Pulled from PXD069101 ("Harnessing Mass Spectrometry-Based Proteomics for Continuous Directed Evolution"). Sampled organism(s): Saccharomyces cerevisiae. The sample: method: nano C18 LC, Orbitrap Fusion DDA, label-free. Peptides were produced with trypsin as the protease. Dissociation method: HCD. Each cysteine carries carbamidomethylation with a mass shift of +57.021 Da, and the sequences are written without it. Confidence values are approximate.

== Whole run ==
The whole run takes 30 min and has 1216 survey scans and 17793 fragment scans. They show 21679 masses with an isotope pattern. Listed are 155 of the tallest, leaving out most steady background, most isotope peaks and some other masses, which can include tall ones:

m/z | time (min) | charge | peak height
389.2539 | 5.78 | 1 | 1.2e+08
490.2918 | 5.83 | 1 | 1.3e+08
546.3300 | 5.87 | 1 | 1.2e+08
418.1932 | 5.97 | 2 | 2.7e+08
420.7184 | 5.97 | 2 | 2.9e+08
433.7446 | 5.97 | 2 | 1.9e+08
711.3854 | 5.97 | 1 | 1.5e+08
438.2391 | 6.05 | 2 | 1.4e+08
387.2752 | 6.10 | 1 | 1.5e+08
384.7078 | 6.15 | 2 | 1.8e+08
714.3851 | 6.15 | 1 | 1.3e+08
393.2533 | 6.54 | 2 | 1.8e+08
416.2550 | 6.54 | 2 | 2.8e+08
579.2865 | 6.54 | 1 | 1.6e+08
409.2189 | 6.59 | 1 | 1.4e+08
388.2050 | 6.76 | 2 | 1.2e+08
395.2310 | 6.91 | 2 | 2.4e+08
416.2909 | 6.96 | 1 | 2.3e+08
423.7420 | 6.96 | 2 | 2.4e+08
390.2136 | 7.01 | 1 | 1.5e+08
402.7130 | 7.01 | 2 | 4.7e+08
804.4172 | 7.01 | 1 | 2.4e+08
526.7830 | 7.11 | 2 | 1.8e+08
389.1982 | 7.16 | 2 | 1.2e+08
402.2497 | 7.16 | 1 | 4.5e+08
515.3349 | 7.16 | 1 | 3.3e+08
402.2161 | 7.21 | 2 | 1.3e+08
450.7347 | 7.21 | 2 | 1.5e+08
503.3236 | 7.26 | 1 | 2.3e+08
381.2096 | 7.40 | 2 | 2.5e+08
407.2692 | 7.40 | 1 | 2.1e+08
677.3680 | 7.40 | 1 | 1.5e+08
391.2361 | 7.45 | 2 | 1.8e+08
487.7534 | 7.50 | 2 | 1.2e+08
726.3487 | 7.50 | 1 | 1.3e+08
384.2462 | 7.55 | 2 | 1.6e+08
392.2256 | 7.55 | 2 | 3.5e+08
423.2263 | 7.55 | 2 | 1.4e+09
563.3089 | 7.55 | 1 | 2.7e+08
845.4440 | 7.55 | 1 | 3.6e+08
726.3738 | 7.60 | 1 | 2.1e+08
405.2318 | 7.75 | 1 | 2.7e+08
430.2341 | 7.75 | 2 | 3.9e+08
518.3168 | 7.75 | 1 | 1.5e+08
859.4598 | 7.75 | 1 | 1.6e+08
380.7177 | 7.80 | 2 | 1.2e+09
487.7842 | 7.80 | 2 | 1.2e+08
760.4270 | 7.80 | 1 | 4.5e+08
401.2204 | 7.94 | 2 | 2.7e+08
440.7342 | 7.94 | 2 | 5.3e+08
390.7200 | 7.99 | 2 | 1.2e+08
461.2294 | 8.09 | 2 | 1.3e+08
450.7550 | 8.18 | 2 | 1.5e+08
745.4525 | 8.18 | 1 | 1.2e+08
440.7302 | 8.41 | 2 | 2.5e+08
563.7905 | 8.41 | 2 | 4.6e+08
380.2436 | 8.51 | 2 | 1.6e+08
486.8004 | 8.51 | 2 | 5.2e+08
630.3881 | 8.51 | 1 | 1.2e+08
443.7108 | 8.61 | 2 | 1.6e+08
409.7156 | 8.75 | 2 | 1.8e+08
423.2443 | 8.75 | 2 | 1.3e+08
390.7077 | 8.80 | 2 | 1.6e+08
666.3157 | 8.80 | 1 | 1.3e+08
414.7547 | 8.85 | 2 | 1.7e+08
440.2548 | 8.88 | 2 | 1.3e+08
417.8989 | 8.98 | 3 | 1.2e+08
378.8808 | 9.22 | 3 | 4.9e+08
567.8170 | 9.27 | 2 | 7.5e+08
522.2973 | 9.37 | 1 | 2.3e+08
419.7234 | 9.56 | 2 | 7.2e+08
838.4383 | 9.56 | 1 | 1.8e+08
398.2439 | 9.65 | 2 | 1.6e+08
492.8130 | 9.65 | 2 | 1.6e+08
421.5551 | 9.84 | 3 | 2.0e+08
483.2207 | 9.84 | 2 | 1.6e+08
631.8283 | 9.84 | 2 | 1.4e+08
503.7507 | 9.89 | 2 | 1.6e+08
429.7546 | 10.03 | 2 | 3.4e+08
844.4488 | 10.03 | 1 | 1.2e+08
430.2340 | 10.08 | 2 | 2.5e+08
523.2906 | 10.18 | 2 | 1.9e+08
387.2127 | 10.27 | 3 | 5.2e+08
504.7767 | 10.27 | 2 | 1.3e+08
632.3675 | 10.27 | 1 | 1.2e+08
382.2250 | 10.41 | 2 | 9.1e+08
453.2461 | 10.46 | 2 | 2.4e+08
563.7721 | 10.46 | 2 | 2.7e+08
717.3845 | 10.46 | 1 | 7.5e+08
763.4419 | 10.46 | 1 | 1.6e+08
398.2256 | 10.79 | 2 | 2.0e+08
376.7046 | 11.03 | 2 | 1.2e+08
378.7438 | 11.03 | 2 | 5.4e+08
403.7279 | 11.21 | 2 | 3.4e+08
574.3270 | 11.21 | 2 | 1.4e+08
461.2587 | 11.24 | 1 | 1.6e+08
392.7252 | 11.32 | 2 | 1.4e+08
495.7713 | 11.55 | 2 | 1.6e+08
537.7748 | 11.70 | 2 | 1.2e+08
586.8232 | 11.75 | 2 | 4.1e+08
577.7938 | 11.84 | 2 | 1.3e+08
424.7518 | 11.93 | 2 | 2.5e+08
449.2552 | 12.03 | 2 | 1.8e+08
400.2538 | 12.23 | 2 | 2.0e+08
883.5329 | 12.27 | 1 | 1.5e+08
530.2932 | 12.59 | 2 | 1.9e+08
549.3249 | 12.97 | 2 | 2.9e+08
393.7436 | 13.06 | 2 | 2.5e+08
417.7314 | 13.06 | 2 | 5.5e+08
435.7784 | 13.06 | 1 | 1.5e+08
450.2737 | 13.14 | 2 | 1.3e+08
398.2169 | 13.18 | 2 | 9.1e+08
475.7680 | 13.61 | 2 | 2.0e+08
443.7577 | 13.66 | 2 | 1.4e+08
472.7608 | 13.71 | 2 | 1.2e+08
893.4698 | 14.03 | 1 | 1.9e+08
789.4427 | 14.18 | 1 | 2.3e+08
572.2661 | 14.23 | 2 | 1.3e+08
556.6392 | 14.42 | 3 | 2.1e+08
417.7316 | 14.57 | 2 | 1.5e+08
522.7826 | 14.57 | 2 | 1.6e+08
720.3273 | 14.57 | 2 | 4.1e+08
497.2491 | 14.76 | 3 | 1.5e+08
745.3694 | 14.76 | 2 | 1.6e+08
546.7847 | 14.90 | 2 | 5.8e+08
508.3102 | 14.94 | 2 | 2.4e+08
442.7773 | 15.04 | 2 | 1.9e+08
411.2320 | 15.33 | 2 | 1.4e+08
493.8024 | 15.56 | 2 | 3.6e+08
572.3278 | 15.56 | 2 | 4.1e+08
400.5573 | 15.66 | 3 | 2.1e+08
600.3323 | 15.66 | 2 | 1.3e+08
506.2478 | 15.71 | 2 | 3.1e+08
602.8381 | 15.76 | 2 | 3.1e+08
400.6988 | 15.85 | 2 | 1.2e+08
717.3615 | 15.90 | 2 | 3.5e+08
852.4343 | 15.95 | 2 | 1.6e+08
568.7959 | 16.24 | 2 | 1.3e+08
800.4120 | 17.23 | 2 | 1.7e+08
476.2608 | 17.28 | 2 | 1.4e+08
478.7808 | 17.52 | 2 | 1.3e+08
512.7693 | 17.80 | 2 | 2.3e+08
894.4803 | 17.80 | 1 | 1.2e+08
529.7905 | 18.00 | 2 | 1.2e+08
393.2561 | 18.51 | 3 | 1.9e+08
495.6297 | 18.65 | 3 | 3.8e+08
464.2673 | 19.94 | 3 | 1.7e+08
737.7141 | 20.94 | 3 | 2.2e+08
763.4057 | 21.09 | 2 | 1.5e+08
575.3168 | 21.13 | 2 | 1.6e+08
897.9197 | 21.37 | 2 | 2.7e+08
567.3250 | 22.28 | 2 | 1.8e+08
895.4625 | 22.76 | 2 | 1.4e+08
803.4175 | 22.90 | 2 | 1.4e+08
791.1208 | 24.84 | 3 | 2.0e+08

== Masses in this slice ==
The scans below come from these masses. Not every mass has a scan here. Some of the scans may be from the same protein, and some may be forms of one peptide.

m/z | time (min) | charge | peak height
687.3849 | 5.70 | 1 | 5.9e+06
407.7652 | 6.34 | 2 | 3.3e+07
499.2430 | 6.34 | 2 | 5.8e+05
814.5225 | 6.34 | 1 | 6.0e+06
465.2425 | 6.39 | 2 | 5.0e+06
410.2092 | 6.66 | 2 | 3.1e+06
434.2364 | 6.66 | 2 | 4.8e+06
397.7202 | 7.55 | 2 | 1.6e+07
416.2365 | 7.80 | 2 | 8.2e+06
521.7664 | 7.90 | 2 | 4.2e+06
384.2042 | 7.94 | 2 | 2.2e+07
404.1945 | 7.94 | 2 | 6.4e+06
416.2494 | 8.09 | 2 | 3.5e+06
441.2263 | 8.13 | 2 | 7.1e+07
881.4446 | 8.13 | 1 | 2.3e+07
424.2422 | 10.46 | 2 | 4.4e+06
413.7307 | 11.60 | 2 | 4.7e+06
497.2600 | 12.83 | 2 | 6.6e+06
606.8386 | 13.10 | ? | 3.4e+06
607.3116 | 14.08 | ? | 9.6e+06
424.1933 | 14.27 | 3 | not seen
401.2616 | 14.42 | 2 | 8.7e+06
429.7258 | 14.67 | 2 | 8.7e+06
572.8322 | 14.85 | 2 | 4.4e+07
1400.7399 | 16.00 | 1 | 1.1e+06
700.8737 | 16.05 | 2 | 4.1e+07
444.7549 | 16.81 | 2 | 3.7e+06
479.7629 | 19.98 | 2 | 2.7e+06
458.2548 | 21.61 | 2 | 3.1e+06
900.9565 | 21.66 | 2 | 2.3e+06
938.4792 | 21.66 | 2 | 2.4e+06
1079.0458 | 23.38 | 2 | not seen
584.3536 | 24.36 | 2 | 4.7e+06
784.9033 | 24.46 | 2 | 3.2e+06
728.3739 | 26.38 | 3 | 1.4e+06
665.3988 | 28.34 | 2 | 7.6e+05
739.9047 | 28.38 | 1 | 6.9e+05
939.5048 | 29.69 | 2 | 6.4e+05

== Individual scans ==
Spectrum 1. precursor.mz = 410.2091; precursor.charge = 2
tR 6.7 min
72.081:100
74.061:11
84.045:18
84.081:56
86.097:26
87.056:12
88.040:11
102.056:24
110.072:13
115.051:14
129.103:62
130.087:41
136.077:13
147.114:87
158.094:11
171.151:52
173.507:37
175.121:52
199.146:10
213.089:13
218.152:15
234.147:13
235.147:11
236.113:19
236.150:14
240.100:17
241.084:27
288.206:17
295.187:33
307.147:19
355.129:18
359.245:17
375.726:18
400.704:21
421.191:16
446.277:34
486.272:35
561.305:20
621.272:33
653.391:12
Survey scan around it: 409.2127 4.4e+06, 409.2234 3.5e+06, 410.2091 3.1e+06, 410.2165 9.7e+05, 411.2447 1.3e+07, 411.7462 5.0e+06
Candidate: VVAENCK
Estimated confidence: secure, 98%
Fragment matches: 72.081 (imm. V) | 84.045 (imm. E-H2O) | 84.081 (imm. K-NH3) | 87.056 (imm. N) | 102.056 (imm. E) | 129.103 (y(1)-H2O) | 130.087 (y(1)-NH3) | 147.114 (y(1)) | 171.151 (a(2)) | 199.146 (b(2)) | 307.147 (y(2)) | 421.191 (y(3)) | 621.272 (y(5))

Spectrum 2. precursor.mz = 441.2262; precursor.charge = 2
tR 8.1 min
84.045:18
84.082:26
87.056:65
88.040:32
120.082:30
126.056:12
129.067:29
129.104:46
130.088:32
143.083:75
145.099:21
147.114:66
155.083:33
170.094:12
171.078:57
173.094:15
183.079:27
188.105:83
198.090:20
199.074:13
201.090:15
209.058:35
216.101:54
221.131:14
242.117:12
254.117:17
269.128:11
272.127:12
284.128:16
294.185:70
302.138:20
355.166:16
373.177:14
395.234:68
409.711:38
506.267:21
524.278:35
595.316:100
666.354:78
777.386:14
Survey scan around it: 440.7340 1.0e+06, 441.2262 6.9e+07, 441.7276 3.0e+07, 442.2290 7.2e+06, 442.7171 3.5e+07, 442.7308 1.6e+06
Candidate: NTAAETFK
Estimated confidence: secure, 99%
Fragment matches: 84.045 (imm. E-H2O) | 84.082 (imm. K-NH3) | 87.056 (a(1)) | 120.082 (imm. F) | 129.104 (y(1)-H2O) | 130.088 (y(1)-NH3) | 143.083 (int(AA)) | 145.099 (int(TA-CO)) | 147.114 (y(1)) | 155.083 (int(TA-H2O)) | 173.094 (int(TA)) | 183.079 (int(AE-H2O)) | 188.105 (a(2)) | 198.090 (b(2)-H2O) | 199.074 (b(2)-NH3) | 201.090 (int(AE)) | 216.101 (b(2)) | 254.117 (int(AAE-H2O)) | 269.128 (b(3)-H2O) | 272.127 (int(AAE)) | 284.128 (int(AET-H2O)) | 294.185 (y(2)) | 302.138 (int(AET)) | 373.177 (int(TAAE)) | 395.234 (y(3)) | 506.267 (y(4)-H2O) | 524.278 (y(4)) | 595.316 (y(5)) | 666.354 (y(6))

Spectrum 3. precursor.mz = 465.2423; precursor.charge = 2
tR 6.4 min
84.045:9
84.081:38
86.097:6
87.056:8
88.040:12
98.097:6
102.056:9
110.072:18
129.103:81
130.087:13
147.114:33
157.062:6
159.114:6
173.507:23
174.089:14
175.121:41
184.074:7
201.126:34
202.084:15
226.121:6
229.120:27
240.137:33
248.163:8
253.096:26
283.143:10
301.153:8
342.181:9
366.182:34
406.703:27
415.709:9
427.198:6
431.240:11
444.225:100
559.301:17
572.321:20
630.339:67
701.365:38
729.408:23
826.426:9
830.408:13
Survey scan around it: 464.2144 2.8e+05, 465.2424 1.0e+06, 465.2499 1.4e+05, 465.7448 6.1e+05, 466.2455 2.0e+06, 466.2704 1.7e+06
Candidate: VEEKPGDR
Estimated confidence: secure, 99%
Fragment matches: 84.045 (imm. E-H2O) | 84.081 (imm. K-NH3) | 88.040 (imm. D) | 102.056 (imm. E) | 175.121 (y(1)) | 201.126 (a(2)) | 229.120 (b(2)) | 342.181 (y(6)-H2O++) | 406.703 (y(7)-H2O++) | 415.709 (y(7)++) | 427.198 (y(4)-NH3) | 444.225 (y(4)) | 572.321 (y(5)) | 701.365 (y(6)) | 830.408 (y(7))

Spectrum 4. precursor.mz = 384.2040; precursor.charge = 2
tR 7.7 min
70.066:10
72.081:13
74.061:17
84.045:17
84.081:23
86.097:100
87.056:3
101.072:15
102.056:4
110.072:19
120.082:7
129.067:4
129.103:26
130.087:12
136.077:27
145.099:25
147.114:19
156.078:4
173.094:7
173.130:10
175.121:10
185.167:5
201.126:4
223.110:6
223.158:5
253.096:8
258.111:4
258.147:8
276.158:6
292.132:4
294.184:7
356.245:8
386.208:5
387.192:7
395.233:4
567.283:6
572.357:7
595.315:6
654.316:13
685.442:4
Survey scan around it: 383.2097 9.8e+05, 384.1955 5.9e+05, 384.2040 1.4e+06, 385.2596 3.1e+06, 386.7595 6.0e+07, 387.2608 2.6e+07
Against scan 2, this peptide measures about 114.04 Da lighter. Shared peaks include scan 2's y(1), y(2), y(3) and y(5).
Candidate: TAAETFK
Estimated confidence: uncertain, 60%
Fragment matches: 74.061 (a(1)) | 84.045 (imm. E-H2O) | 84.081 (imm. K-NH3) | 102.056 (imm. E) | 120.082 (imm. F) | 129.103 (y(1)-H2O) | 130.087 (y(1)-NH3) | 145.099 (a(2)) | 147.114 (y(1)) | 173.094 (b(2)) | 294.184 (y(2)) | 395.233 (y(3)) | 595.315 (y(5))

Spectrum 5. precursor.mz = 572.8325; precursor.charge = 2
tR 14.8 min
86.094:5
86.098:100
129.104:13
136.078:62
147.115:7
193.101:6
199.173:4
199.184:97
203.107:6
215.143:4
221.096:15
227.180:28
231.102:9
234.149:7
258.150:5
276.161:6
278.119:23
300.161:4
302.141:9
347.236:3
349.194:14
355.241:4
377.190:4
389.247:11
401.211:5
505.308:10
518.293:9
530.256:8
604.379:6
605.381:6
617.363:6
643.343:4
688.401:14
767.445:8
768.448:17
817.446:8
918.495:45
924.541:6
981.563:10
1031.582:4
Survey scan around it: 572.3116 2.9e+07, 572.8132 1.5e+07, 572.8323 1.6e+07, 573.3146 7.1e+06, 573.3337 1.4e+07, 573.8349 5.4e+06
Candidate: IITEAVEIEK
Estimated confidence: secure, 99%
Fragment matches: 86.098 (imm. L/I) | 129.104 (y(1)-H2O) | 147.115 (y(1)) | 199.184 (a(2)) | 203.107 (int(TE-CO)) | 215.143 (int(IT)) | 227.180 (b(2)) | 231.102 (int(TE)) | 258.150 (y(2)-H2O) | 276.161 (y(2)) | 300.161 (int(EAV)) | 302.141 (int(TEA)) | 389.247 (y(3)) | 401.211 (int(TEAV)) | 518.293 (y(4)) | 617.363 (y(5)) | 688.401 (y(6)) | 817.446 (y(7)) | 918.495 (y(8)) | 1031.582 (y(9))
Apparently also in the isolation window: YGGVYVGTLSK [z=2] - 221.096 (b(2)) | 234.149 (y(2)) | 278.119 (b(3)) | 347.236 (y(3)) | 377.190 (b(4)) | 505.308 (y(5)) | 604.379 (y(6)) | 767.445 (y(7))

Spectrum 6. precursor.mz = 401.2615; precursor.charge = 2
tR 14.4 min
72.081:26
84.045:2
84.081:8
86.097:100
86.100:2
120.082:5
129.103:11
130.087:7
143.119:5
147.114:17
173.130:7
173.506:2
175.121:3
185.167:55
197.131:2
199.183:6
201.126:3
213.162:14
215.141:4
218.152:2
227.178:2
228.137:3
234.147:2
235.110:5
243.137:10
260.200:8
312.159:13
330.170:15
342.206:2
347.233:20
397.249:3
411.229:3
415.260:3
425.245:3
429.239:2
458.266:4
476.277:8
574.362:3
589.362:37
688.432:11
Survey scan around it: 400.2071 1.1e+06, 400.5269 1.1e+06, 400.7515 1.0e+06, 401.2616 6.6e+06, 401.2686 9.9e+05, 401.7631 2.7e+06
Candidate: LVLESIK
Estimated confidence: secure, 99%
Fragment matches: 72.081 (imm. V) | 84.045 (imm. E-H2O) | 84.081 (imm. K-NH3) | 86.097 (imm. L/I) | 129.103 (y(1)-H2O) | 130.087 (y(1)-NH3) | 147.114 (y(1)) | 173.130 (int(SI-CO)) | 185.167 (a(2)) | 201.126 (int(SI)) | 213.162 (b(2)) | 215.141 (int(LE-CO)) | 243.137 (int(LE)) | 260.200 (y(2)) | 312.159 (int(LES-H2O)) | 330.170 (int(LES)) | 342.206 (int(VLE)) | 347.233 (y(3)) | 429.239 (int(VLES)) | 458.266 (y(4)-H2O) | 476.277 (y(4)) | 589.362 (y(5)) | 688.432 (y(6))

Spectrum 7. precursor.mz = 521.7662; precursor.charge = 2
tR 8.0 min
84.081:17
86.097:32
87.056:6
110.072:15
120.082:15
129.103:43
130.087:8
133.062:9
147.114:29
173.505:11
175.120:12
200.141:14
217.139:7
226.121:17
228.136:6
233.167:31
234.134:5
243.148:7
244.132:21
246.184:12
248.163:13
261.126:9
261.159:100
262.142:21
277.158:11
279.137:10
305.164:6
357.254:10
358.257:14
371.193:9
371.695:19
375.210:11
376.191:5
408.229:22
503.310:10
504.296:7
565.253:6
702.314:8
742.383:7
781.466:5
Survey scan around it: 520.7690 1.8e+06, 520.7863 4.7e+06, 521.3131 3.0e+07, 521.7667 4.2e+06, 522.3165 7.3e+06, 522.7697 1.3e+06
Candidate: NLLHSDDTK
Estimated confidence: secure, 99%
Fragment matches: 84.081 (imm. K-NH3) | 86.097 (imm. L/I) | 87.056 (a(1)) | 110.072 (imm. H) | 129.103 (y(1)-H2O) | 130.087 (y(1)-NH3) | 147.114 (y(1)) | 200.141 (a(2)) | 228.136 (b(2)) | 248.163 (y(2)) | 565.253 (y(5)) | 702.314 (y(6))

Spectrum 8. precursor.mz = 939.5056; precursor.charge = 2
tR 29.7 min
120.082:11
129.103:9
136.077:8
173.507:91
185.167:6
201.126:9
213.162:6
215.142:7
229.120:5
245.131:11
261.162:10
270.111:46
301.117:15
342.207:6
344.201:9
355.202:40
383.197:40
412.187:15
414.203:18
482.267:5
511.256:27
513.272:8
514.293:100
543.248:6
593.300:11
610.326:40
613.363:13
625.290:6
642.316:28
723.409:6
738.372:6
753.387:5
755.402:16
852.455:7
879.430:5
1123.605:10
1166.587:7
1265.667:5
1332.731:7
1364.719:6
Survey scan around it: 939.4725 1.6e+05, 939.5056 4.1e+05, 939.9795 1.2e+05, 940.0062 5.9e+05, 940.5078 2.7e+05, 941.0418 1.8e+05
Candidate: DGQLVEIPANEVVPGDIL
Estimated confidence: secure, 99%
Fragment matches: 270.111 (int(PGD)) | 301.117 (b(3)) | 342.207 (y(3)-H2O) | 383.197 (int(PGDI)) | 412.187 (int(PANE)) | 414.203 (b(4)) | 511.256 (int(PANEV)) | 513.272 (b(5)) | 514.293 (y(5)) | 610.326 (int(PANEVV)) | 613.363 (y(6)) | 625.290 (b(6)-NH3) | 642.316 (b(6)) | 738.372 (b(7)-NH3) | 755.402 (b(7)) | 852.455 (b(8)) | 1123.605 (y(11)) | 1166.587 (b(11)) | 1364.719 (b(13))

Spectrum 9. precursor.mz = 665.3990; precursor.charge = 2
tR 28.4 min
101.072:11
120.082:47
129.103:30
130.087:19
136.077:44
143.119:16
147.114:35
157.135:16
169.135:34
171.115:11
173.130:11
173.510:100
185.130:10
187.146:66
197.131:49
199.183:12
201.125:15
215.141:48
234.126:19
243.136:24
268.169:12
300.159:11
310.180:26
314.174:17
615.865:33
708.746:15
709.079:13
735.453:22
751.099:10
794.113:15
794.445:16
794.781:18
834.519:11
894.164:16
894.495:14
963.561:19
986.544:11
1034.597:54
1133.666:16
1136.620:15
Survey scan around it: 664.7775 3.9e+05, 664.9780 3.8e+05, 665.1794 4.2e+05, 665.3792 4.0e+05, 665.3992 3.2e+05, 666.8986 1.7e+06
Candidate: VPVAESIINFIK
Estimated confidence: secure, 99%
Fragment matches: 120.082 (imm. F) | 129.103 (y(1)-H2O) | 130.087 (y(1)-NH3) | 147.114 (y(1)) | 169.135 (a(2)) | 197.131 (b(2)) | 268.169 (int(PVA)) | 300.159 (int(VAE)) | 615.865 (y(11)++) | 834.519 (y(7)) | 963.561 (y(8)) | 1034.597 (y(9)) | 1133.666 (y(10))

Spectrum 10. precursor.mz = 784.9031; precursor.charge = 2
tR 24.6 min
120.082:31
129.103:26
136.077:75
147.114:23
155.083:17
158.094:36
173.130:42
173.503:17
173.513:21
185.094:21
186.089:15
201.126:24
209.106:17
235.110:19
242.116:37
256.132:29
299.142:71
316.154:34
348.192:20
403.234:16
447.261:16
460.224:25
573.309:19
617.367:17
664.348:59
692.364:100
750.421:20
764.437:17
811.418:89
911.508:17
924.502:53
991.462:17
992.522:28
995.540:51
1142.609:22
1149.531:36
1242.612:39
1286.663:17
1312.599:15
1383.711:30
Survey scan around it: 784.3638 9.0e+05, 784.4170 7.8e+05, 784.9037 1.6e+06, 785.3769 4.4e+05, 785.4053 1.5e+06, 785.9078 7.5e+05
Candidate: NAPGSFALFGGNAFAK
Estimated confidence: secure, 99%
Fragment matches: 120.082 (imm. F) | 129.103 (y(1)-H2O) | 147.114 (y(1)) | 155.083 (int(PG)) | 158.094 (a(2)) | 186.089 (b(2)) | 201.126 (y(2)-NH3) | 235.110 (int(SF)) | 242.116 (int(PGS)) | 348.192 (y(3)-NH3) | 460.224 (int(PGSFA)) | 573.309 (int(PGSFAL)) | 664.348 (y(7)) | 692.364 (y(14)++) | 811.418 (y(8)) | 924.502 (y(9)) | 995.540 (y(10)) | 1142.609 (y(11)) | 1286.663 (y(13)) | 1383.711 (y(14))
Apparently also in the isolation window: SPAYSAYFDYLDR [z=2] - 185.094 (b(2)) | 256.132 (b(3)) | 403.234 (y(3)) | 991.462 (y(7)) | 1149.531 (y(9)) | 1312.599 (y(10))

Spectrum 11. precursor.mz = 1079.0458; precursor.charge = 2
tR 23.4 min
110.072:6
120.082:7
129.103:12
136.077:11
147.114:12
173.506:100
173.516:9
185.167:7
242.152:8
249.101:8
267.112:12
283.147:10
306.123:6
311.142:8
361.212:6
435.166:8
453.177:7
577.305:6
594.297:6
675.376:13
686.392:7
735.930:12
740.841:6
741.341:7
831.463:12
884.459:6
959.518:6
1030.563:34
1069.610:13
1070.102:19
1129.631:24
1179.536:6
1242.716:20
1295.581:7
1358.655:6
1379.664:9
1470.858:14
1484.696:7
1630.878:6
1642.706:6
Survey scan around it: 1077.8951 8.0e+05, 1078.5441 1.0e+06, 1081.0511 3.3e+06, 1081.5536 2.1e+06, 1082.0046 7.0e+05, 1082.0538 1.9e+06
Candidate: YFSESDSVLVAQGVSGAVVDK
Estimated confidence: secure, 99%
Fragment matches: 120.082 (imm. F) | 129.103 (y(1)-H2O) | 136.077 (imm. Y) | 147.114 (y(1)) | 283.147 (a(2)) | 311.142 (b(2)) | 361.212 (y(3)) | 675.376 (y(7)) | 831.463 (y(9)) | 959.518 (y(10)) | 1030.563 (y(11)) | 1129.631 (y(12)) | 1242.716 (y(13)) | 1630.878 (y(17))

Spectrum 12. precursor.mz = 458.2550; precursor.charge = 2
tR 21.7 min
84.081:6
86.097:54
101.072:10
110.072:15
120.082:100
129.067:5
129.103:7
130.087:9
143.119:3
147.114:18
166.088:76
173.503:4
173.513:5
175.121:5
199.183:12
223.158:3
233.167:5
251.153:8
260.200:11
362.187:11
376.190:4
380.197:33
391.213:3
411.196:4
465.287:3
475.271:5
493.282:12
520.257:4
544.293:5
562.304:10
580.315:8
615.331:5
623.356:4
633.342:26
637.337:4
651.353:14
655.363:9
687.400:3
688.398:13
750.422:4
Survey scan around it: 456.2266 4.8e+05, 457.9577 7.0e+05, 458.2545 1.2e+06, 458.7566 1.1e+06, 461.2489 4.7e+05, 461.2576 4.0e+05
Candidate: EHLFEIK
Estimated confidence: favoured, 65%
Fragment matches: 84.081 (imm. K-NH3) | 86.097 (imm. L/I) | 110.072 (imm. H) | 120.082 (imm. F) | 129.103 (y(1)-H2O) | 130.087 (y(1)-NH3) | 147.114 (y(1)) | 260.200 (y(2)) | 362.187 (b(3)-H2O) | 376.190 (b(6)-H2O++) | 380.197 (b(3))

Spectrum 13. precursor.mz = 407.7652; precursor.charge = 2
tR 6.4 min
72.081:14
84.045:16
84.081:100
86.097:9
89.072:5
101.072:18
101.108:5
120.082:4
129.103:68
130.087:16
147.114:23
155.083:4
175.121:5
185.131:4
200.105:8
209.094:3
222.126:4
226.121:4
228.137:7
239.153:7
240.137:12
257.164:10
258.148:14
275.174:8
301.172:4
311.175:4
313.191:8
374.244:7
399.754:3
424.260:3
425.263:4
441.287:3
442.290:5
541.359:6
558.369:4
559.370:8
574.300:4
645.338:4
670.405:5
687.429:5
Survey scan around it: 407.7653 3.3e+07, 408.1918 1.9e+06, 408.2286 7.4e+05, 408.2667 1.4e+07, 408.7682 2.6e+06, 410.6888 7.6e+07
Candidate: KQAIVQK
Estimated confidence: secure, 99%
Fragment matches: 72.081 (imm. V) | 84.045 (imm. Q-NH3) | 84.081 (imm. K-NH3) | 86.097 (imm. L/I) | 101.072 (imm. Q) | 101.108 (a(1)) | 129.103 (y(1)-H2O) | 130.087 (y(1)-NH3) | 147.114 (y(1)) | 239.153 (b(2)-H2O) | 240.137 (b(2)-NH3) | 257.164 (b(2)) | 258.148 (y(2)-NH3) | 275.174 (y(2)) | 311.175 (b(3)-NH3) | 313.191 (int(QAI)) | 374.244 (y(3)) | 424.260 (b(4)-NH3) | 441.287 (b(4)) | 558.369 (y(5))

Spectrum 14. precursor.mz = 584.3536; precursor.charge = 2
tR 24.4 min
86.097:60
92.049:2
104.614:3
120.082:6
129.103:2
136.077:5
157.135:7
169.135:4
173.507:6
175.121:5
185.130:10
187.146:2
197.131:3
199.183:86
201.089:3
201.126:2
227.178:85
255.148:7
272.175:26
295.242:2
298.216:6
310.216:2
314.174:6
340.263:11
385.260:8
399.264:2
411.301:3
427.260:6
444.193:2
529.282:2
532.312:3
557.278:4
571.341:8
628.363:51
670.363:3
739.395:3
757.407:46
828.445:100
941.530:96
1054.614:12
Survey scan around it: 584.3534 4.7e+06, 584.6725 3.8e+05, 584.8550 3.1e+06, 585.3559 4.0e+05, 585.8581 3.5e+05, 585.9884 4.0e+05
Candidate: ILIAEGWIPR
Estimated confidence: secure, 99%
Fragment matches: 86.097 (imm. L/I) | 157.135 (int(IA-CO)) | 175.121 (y(1)) | 185.130 (int(IA)) | 199.183 (a(2)) | 201.089 (int(AE)) | 227.178 (b(2)) | 255.148 (y(2)-NH3) | 272.175 (y(2)) | 298.216 (int(LIA)) | 314.174 (int(IAE)) | 340.263 (b(3)) | 385.260 (y(3)) | 411.301 (b(4)) | 427.260 (int(LIAE)) | 444.193 (int(AEGW)) | 571.341 (y(4)) | 628.363 (y(5)) | 739.395 (y(6)-H2O) | 757.407 (y(6)) | 828.445 (y(7)) | 941.530 (y(8)) | 1054.614 (y(9))

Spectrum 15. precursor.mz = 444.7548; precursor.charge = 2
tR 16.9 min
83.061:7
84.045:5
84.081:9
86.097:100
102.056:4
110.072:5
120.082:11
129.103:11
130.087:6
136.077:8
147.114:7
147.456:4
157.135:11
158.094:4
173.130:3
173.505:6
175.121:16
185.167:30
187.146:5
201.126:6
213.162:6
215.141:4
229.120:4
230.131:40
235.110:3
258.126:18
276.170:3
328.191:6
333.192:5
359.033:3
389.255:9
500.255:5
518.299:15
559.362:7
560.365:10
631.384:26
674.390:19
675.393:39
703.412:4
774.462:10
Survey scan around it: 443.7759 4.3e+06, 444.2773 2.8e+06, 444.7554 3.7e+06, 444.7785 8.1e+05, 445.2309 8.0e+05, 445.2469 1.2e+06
Candidate: no reliable match

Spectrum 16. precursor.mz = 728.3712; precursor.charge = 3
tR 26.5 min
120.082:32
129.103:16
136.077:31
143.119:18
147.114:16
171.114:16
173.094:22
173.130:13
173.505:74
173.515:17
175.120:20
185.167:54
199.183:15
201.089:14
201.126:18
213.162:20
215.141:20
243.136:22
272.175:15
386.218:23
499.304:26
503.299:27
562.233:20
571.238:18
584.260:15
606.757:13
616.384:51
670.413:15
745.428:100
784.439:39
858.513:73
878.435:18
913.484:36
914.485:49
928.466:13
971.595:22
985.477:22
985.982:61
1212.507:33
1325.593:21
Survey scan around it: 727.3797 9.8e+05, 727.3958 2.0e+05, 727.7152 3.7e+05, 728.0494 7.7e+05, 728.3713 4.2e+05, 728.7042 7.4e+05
Candidate: AMENNHDLDTALLELNTLR
Estimated confidence: probable, 90%
Fragment matches: 175.120 (y(1)) | 503.299 (y(4)) | 562.233 (b(10)-H2O++) | 571.238 (b(10)++) | 606.757 (b(11)++) | 616.384 (y(5)) | 745.428 (y(6)) | 858.513 (y(7)) | 971.595 (y(8)) | 1212.507 (b(11)) | 1325.593 (b(12))

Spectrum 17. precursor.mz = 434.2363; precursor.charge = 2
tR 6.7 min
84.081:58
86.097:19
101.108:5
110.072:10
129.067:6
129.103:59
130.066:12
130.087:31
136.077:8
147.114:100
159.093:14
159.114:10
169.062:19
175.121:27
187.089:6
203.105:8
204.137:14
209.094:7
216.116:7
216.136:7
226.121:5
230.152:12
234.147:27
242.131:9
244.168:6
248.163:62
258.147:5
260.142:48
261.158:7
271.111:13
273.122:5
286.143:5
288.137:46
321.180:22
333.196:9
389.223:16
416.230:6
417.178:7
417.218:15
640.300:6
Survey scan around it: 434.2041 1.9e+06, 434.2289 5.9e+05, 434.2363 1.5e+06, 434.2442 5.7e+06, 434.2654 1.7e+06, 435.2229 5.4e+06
Candidate: KVSDYQK
Estimated confidence: probable, 85%
Fragment matches: 84.081 (imm. K-NH3) | 101.108 (a(1)) | 129.103 (y(1)-H2O) | 130.087 (y(1)-NH3) | 136.077 (imm. Y) | 147.114 (y(1)) | 258.147 (y(2)-NH3) | 640.300 (y(5))

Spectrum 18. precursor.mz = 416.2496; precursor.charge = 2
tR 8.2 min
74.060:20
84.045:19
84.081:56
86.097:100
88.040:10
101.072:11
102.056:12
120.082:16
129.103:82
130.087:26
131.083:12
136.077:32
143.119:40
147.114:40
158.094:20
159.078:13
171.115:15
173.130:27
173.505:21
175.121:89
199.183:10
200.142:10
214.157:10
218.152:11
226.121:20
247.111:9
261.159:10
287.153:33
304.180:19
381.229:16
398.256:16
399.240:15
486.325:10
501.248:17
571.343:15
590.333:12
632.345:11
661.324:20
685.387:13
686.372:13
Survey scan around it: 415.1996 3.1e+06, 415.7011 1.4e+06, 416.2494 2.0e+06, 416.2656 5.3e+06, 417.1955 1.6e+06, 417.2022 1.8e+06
Candidate: FRPLGNK
Estimated confidence: probable, 85%
Fragment matches: 84.081 (imm. K-NH3) | 86.097 (imm. L/I) | 120.082 (imm. F) | 129.103 (y(1)-H2O) | 130.087 (y(1)-NH3) | 147.114 (y(1)) | 261.159 (y(2)) | 287.153 (b(2)-NH3) | 304.180 (b(2)) | 571.343 (b(5)) | 685.387 (b(6))

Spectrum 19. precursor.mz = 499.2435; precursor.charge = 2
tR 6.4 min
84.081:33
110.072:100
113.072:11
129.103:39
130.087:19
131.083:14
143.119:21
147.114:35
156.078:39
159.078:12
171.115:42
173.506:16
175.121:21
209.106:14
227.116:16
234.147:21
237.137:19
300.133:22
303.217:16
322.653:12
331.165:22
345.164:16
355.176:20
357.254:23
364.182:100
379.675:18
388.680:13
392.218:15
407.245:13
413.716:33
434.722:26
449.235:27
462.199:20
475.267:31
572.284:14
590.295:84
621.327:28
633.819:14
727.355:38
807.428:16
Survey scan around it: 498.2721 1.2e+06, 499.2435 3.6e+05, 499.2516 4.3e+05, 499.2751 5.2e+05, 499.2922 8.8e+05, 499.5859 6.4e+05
Candidate: SNYDTNRK
Estimated confidence: probable, 90%
Fragment matches: 84.081 (imm. K-NH3) | 129.103 (y(1)-H2O) | 130.087 (y(1)-NH3) | 147.114 (y(1)) | 303.217 (y(2))

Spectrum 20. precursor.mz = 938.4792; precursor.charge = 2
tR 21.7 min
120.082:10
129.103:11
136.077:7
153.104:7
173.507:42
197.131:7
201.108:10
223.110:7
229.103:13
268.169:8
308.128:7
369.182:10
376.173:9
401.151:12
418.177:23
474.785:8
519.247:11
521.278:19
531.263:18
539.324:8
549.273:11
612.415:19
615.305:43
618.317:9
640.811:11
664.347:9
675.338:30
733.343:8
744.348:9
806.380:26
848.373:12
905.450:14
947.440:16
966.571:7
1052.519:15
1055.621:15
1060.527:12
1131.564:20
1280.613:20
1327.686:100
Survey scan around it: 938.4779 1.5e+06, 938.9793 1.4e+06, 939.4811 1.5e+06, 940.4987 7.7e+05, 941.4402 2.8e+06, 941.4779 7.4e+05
Candidate: SYGAGLPVAIVDDQDEVK
Estimated confidence: probable, 90%
Fragment matches: 129.103 (y(1)-H2O) | 136.077 (imm. Y) | 223.110 (a(2)) | 268.169 (int(GLP)) | 308.128 (b(3)) | 418.177 (b(5)-H2O) | 521.278 (a(6)) | 531.263 (b(6)-H2O) | 549.273 (b(6)) | 618.317 (y(5)) | 664.347 (y(12)++) | 733.343 (y(6)) | 848.373 (y(7)) | 947.440 (y(8)) | 1060.527 (y(9)) | 1131.564 (y(10)) | 1327.686 (y(12))

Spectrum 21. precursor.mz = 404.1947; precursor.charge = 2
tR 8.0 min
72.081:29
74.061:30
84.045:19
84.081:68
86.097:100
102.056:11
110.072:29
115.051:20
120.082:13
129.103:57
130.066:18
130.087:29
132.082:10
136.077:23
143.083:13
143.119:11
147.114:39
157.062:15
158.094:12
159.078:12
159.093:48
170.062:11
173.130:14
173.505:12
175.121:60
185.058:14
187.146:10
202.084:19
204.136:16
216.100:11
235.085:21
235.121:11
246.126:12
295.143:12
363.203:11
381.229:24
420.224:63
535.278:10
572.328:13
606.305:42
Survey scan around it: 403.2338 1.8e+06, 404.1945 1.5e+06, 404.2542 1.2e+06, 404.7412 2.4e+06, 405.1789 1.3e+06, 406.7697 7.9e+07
Candidate: SNWGTSR
Estimated confidence: probable, 95%
Fragment matches: 74.061 (imm. T) | 158.094 (y(1)-NH3) | 159.093 (imm. W) | 175.121 (y(1)) | 185.058 (b(2)-NH3) | 202.084 (b(2)) | 295.143 (y(5)-NH3++) | 363.203 (y(3)) | 420.224 (y(4)) | 606.305 (y(5))

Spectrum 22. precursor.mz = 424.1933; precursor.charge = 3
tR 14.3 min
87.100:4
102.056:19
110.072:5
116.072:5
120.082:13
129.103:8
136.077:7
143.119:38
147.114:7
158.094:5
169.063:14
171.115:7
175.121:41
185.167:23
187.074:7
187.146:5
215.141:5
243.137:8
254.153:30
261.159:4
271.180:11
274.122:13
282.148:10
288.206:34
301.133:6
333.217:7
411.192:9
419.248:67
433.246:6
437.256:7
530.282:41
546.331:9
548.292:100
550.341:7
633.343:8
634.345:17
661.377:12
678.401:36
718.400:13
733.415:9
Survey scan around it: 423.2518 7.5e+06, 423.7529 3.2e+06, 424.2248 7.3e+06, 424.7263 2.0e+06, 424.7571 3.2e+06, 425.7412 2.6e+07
Candidate: unknown

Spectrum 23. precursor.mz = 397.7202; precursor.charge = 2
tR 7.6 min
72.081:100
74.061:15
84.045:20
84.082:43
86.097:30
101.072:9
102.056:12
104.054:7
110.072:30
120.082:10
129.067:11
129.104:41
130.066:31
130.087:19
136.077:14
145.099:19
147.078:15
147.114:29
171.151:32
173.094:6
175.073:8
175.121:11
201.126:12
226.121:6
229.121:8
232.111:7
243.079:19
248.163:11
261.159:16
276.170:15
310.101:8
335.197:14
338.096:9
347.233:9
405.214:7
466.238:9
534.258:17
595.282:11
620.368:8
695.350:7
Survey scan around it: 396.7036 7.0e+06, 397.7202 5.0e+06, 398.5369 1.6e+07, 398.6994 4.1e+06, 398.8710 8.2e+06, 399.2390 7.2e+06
Candidate: SSSSVSLK
Estimated confidence: probable, 90%
Fragment matches: 72.081 (imm. V) | 84.082 (imm. K-NH3) | 86.097 (imm. L/I) | 129.104 (y(1)-H2O) | 130.087 (y(1)-NH3) | 147.078 (a(2)) | 147.114 (y(1)) | 175.073 (b(2)) | 347.233 (y(3)) | 620.368 (y(6))

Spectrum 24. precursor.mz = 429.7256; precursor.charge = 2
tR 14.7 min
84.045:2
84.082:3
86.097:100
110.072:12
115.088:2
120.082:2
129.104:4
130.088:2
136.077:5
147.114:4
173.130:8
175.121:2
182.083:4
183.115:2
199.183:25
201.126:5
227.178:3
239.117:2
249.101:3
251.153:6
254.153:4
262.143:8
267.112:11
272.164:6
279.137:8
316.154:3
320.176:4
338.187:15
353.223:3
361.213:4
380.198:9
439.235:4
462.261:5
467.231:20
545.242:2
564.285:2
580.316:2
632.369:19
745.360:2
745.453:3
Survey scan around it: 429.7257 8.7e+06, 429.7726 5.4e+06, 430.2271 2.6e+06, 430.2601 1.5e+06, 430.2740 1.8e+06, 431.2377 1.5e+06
Candidate: LSLHEPY
Estimated confidence: favoured, 70%
Fragment matches: 84.045 (imm. E-H2O) | 86.097 (imm. L/I) | 110.072 (imm. H) | 136.077 (imm. Y) | 173.130 (a(2)) | 182.083 (y(1)) | 183.115 (b(2)-H2O) | 201.126 (b(2)) | 239.117 (int(HE-CO)) | 249.101 (int(HE-H2O)) | 251.153 (int(LH)) | 267.112 (int(HE)) | 279.137 (y(2)) | 320.176 (int(SLH-H2O)) | 338.187 (int(SLH)) | 380.198 (int(LHE)) | 467.231 (int(SLHE)) | 545.242 (y(4)) | 580.316 (b(5)) | 745.360 (y(6))

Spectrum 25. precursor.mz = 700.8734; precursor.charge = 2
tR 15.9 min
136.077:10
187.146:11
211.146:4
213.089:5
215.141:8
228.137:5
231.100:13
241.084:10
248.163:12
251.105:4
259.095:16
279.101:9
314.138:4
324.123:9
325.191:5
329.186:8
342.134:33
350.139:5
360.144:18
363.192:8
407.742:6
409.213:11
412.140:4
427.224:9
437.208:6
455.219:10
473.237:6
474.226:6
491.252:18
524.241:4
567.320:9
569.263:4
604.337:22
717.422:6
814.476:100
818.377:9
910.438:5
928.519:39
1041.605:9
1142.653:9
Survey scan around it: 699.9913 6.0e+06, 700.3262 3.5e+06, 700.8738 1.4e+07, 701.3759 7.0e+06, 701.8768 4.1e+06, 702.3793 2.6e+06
Candidate: EETLNPIIQDTK
Estimated confidence: secure, 99%
Fragment matches: 187.146 (int(TL-CO)) | 211.146 (int(PI)) | 215.141 (int(TL)) | 228.137 (int(LN)) | 231.100 (a(2)) | 241.084 (b(2)-H2O) | 248.163 (y(2)) | 259.095 (b(2)) | 325.191 (int(LNP)) | 329.186 (int(TLN)) | 342.134 (b(3)-H2O) | 360.144 (b(3)) | 363.192 (y(3)) | 407.742 (y(7)++) | 455.219 (b(4)-H2O) | 473.237 (y(4)-H2O) | 474.226 (y(4)-NH3) | 491.252 (y(4)) | 567.320 (int(PIIQD)) | 569.263 (b(5)-H2O) | 604.337 (y(5)) | 717.422 (y(6)) | 814.476 (y(7)) | 928.519 (y(8)) | 1041.605 (y(9)) | 1142.653 (y(10))

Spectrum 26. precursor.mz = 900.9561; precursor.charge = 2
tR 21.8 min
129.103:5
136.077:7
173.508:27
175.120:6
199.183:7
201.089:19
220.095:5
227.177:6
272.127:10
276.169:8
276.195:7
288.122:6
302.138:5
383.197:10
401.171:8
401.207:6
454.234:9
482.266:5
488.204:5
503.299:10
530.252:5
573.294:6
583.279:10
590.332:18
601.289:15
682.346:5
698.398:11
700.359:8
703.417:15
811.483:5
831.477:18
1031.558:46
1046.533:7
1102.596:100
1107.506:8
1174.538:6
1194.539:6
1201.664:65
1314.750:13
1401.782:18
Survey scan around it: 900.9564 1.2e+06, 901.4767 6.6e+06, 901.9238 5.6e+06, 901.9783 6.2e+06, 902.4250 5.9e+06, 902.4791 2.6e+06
Candidate: IITEAVEIEKEYYSN
Estimated confidence: uncertain, 40%
Fragment matches: 136.077 (imm. Y) | 199.183 (a(2)) | 220.095 (y(2)) | 227.177 (b(2)) | 1174.538 (y(9))

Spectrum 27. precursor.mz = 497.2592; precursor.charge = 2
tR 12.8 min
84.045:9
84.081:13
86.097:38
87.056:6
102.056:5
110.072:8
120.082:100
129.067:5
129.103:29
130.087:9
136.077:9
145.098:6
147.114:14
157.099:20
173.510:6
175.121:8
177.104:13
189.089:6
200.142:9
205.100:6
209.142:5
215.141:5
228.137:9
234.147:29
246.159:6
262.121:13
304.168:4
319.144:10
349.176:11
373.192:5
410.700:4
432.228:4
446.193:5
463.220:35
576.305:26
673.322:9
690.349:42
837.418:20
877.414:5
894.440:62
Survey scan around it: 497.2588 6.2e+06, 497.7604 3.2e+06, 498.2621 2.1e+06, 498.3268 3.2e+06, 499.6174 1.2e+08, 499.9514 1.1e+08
Candidate: VGFNINDSK
Estimated confidence: secure, 99%
Fragment matches: 84.081 (imm. K-NH3) | 86.097 (imm. L/I) | 87.056 (imm. N) | 120.082 (imm. F) | 129.103 (a(2)) | 130.087 (y(1)-NH3) | 147.114 (y(1)) | 157.099 (b(2)) | 177.104 (int(GF-CO)) | 200.142 (int(NI-CO)) | 205.100 (int(GF)) | 228.137 (int(NI)) | 234.147 (y(2)) | 262.121 (int(FN)) | 304.168 (b(3)) | 319.144 (int(GFN)) | 349.176 (y(3)) | 410.700 (y(7)-NH3++) | 432.228 (int(GFNI)) | 446.193 (y(4)-NH3) | 463.220 (y(4)) | 576.305 (y(5)) | 673.322 (y(6)-NH3) | 690.349 (y(6)) | 837.418 (y(7)) | 877.414 (y(8)-NH3) | 894.440 (y(8))

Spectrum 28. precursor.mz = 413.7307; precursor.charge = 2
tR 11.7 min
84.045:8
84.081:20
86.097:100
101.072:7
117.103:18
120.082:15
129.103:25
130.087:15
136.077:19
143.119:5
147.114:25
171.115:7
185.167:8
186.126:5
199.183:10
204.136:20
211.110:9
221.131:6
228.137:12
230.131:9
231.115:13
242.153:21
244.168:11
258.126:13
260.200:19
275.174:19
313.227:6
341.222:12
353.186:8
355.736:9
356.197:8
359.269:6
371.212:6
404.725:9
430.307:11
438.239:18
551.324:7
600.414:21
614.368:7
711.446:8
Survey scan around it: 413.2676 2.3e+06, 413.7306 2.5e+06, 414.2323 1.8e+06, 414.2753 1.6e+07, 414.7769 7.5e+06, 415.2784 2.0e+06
Candidate: QFIYAGK
Estimated confidence: secure, 99%
Fragment matches: 84.045 (imm. Q-NH3) | 84.081 (imm. K-NH3) | 86.097 (imm. L/I) | 101.072 (a(1)) | 120.082 (imm. F) | 129.103 (y(1)-H2O) | 130.087 (y(1)-NH3) | 136.077 (imm. Y) | 147.114 (y(1)) | 186.126 (y(2)-H2O) | 204.136 (y(2)) | 211.110 (y(4)-NH3++) | 258.126 (b(2)-H2O) | 275.174 (y(3)) | 371.212 (b(3)-H2O) | 404.725 (precursor-H2O++) | 438.239 (y(4)) | 551.324 (y(5))

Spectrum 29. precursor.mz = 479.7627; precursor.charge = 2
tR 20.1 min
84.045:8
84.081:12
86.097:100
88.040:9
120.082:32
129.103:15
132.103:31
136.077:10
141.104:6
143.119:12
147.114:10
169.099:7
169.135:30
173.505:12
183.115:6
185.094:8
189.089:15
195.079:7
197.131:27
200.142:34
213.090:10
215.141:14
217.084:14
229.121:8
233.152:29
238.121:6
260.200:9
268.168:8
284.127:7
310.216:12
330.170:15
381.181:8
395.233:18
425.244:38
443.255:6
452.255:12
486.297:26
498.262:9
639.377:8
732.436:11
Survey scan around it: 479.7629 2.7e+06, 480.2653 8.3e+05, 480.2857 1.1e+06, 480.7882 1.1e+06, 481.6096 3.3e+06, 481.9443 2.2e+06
Candidate: ETAPVIDTL
Estimated confidence: favoured, 65%
Fragment matches: 84.045 (imm. E-H2O) | 86.097 (imm. L/I) | 88.040 (imm. D) | 132.103 (y(1)) | 213.090 (b(2)-H2O) | 215.141 (y(2)-H2O) | 233.152 (y(2)) | 284.127 (b(3)-H2O) | 330.170 (y(3)-H2O) | 381.181 (b(4)-H2O) | 443.255 (y(4)-H2O) | 498.262 (b(5)) | 639.377 (y(6)-H2O)

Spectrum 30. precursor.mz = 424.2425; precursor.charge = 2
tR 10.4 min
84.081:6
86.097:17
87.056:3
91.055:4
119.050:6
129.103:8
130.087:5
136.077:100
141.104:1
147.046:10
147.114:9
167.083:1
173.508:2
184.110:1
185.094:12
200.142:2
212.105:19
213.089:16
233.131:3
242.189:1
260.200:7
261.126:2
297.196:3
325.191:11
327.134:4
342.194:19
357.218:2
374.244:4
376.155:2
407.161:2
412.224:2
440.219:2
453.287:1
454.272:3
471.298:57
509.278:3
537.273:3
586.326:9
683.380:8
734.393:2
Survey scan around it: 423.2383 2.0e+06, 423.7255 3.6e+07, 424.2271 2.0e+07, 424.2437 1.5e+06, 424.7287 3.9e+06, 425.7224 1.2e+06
Candidate: FLDPNIK isolated at M+1
Estimated confidence: probable, 85%
Fragment matches: 84.081 (imm. K-NH3) | 86.097 (imm. L/I) | 87.056 (imm. N) | 129.103 (y(1)-H2O) | 130.087 (y(1)-NH3) | 147.114 (y(1)) | 242.189 (y(2)-H2O) | 260.200 (y(2)) | 325.191 (int(PNI)) | 327.134 (int(DPN)) | 357.218 (y(3)-NH3) | 374.244 (y(3)) | 440.219 (int(LDPN)) | 453.287 (y(4)-H2O) | 454.272 (y(4)-NH3) | 471.298 (y(4)) | 586.326 (y(5))

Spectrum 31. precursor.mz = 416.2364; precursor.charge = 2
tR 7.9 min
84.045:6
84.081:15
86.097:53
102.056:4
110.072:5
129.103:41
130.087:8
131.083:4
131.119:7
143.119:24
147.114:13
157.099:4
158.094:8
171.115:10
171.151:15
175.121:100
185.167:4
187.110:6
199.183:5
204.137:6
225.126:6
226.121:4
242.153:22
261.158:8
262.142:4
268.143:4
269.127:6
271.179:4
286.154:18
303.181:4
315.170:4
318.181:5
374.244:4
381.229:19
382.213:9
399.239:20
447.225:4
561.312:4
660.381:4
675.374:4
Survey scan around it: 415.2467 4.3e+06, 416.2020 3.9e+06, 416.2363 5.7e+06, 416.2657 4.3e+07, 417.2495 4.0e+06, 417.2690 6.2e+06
Candidate: GVSGAVVDK
Estimated confidence: uncertain, 40%
Fragment matches: 84.081 (imm. K-NH3) | 129.103 (a(2)) | 130.087 (y(1)-NH3) | 147.114 (y(1)) | 157.099 (b(2)) | 226.121 (b(3)-H2O) | 262.142 (y(2)) | 286.154 (y(6)-NH3++) | 675.374 (y(7))

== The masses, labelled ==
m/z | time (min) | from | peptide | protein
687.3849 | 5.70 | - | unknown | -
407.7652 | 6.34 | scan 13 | KQAIVQK | PMA1 (or a close relative)
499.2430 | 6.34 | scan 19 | SNYDTNRK | VPH1
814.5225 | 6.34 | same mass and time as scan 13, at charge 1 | KQAIVQK | PMA1 (or a close relative)
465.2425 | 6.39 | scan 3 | VEEKPGDR | RPL2B
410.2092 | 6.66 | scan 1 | VVAENCK | GPD1
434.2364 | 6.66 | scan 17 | KVSDYQK | RNR4
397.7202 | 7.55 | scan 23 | SSSSVSLK | GPD1
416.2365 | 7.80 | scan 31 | GVSGAVVDK (only a guess) | IMD3 (or a close relative), if the peptide is right
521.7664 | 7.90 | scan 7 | NLLHSDDTK | ARO1
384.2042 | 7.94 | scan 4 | TAAETFK (uncertain) | RPL8A (or a close relative), if the peptide is right
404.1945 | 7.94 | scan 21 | SNWGTSR | PDX3
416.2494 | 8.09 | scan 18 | FRPLGNK | CHO2
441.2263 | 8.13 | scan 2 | NTAAETFK | RPL8A (or a close relative)
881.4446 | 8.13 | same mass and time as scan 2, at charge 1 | NTAAETFK | RPL8A (or a close relative)
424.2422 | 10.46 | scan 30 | FLDPNIK isolated at M+1 | -
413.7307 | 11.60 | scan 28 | QFIYAGK | RPL2B
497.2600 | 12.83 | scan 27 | VGFNINDSK | YNR021W
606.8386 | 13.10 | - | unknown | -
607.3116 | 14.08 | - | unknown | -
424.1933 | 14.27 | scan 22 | unknown | -
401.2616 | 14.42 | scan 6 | LVLESIK | ARO1
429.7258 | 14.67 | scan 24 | LSLHEPY (uncertain) | PMA1 (or a close relative), if the peptide is right
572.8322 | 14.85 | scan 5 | IITEAVEIEK | RNR4
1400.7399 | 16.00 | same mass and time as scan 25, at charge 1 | EETLNPIIQDTK | IPP1
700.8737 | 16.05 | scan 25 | EETLNPIIQDTK | IPP1
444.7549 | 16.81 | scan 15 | unknown | -
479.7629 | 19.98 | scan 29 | ETAPVIDTL (uncertain) | RPL28, if the peptide is right
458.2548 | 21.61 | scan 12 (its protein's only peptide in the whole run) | EHLFEIK (uncertain) | LHS1, if the peptide is right (rests on one peptide)
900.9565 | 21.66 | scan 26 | IITEAVEIEKEYYSN (only a guess) | RNR4, if the peptide is right
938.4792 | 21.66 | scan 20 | SYGAGLPVAIVDDQDEVK | YGP1
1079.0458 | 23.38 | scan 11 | YFSESDSVLVAQGVSGAVVDK | IMD3 (or a close relative)
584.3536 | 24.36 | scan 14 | ILIAEGWIPR | VPH1
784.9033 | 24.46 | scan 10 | NAPGSFALFGGNAFAK | GGC1
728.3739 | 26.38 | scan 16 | AMENNHDLDTALLELNTLR | GCD6
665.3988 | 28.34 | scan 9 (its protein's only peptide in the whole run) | VPVAESIINFIK | SSL2 (rests on one peptide)
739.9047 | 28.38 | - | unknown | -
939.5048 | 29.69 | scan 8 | DGQLVEIPANEVVPGDIL | PMA1

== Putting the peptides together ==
- Scans 1 and 23: 2 peptides of Glycerol-3-phosphate dehydrogenase [NAD(+)] 1 (GPD1, Q00055). These scans cover residues 22-29 and 52-58 of its 391 residues.
- Scans 3 and 28: 2 peptides of Large ribosomal subunit protein uL2B (RPL2B, P0CX46). These scans cover residues 86-92 and 116-123 of its 254 residues.
- Scans 5 and 17: 2 peptides of Ribonucleoside-diphosphate reductase small chain 2 (RNR4, P49723). These scans cover residues 246-255 and 319-325 of its 345 residues. Scan 26 may belong here too.
- Scans 6 and 7: 2 peptides of Pentafunctional AROM polypeptide (ARO1, P08566). These scans cover residues 250-256 and 446-454 of its 1588 residues.
- Scans 8 and 13: 2 peptides of Plasma membrane ATPase 1 (PMA1, P05030). These scans cover residues 185-202 and 356-362 of its 918 residues. 1 of the peptides could also come from a close relative. Scan 24 may belong here too.
- Scans 14 and 19: 2 peptides of V-type proton ATPase subunit a, vacuolar isoform (VPH1, P32563). These scans cover residues 326-343 of its 840 residues.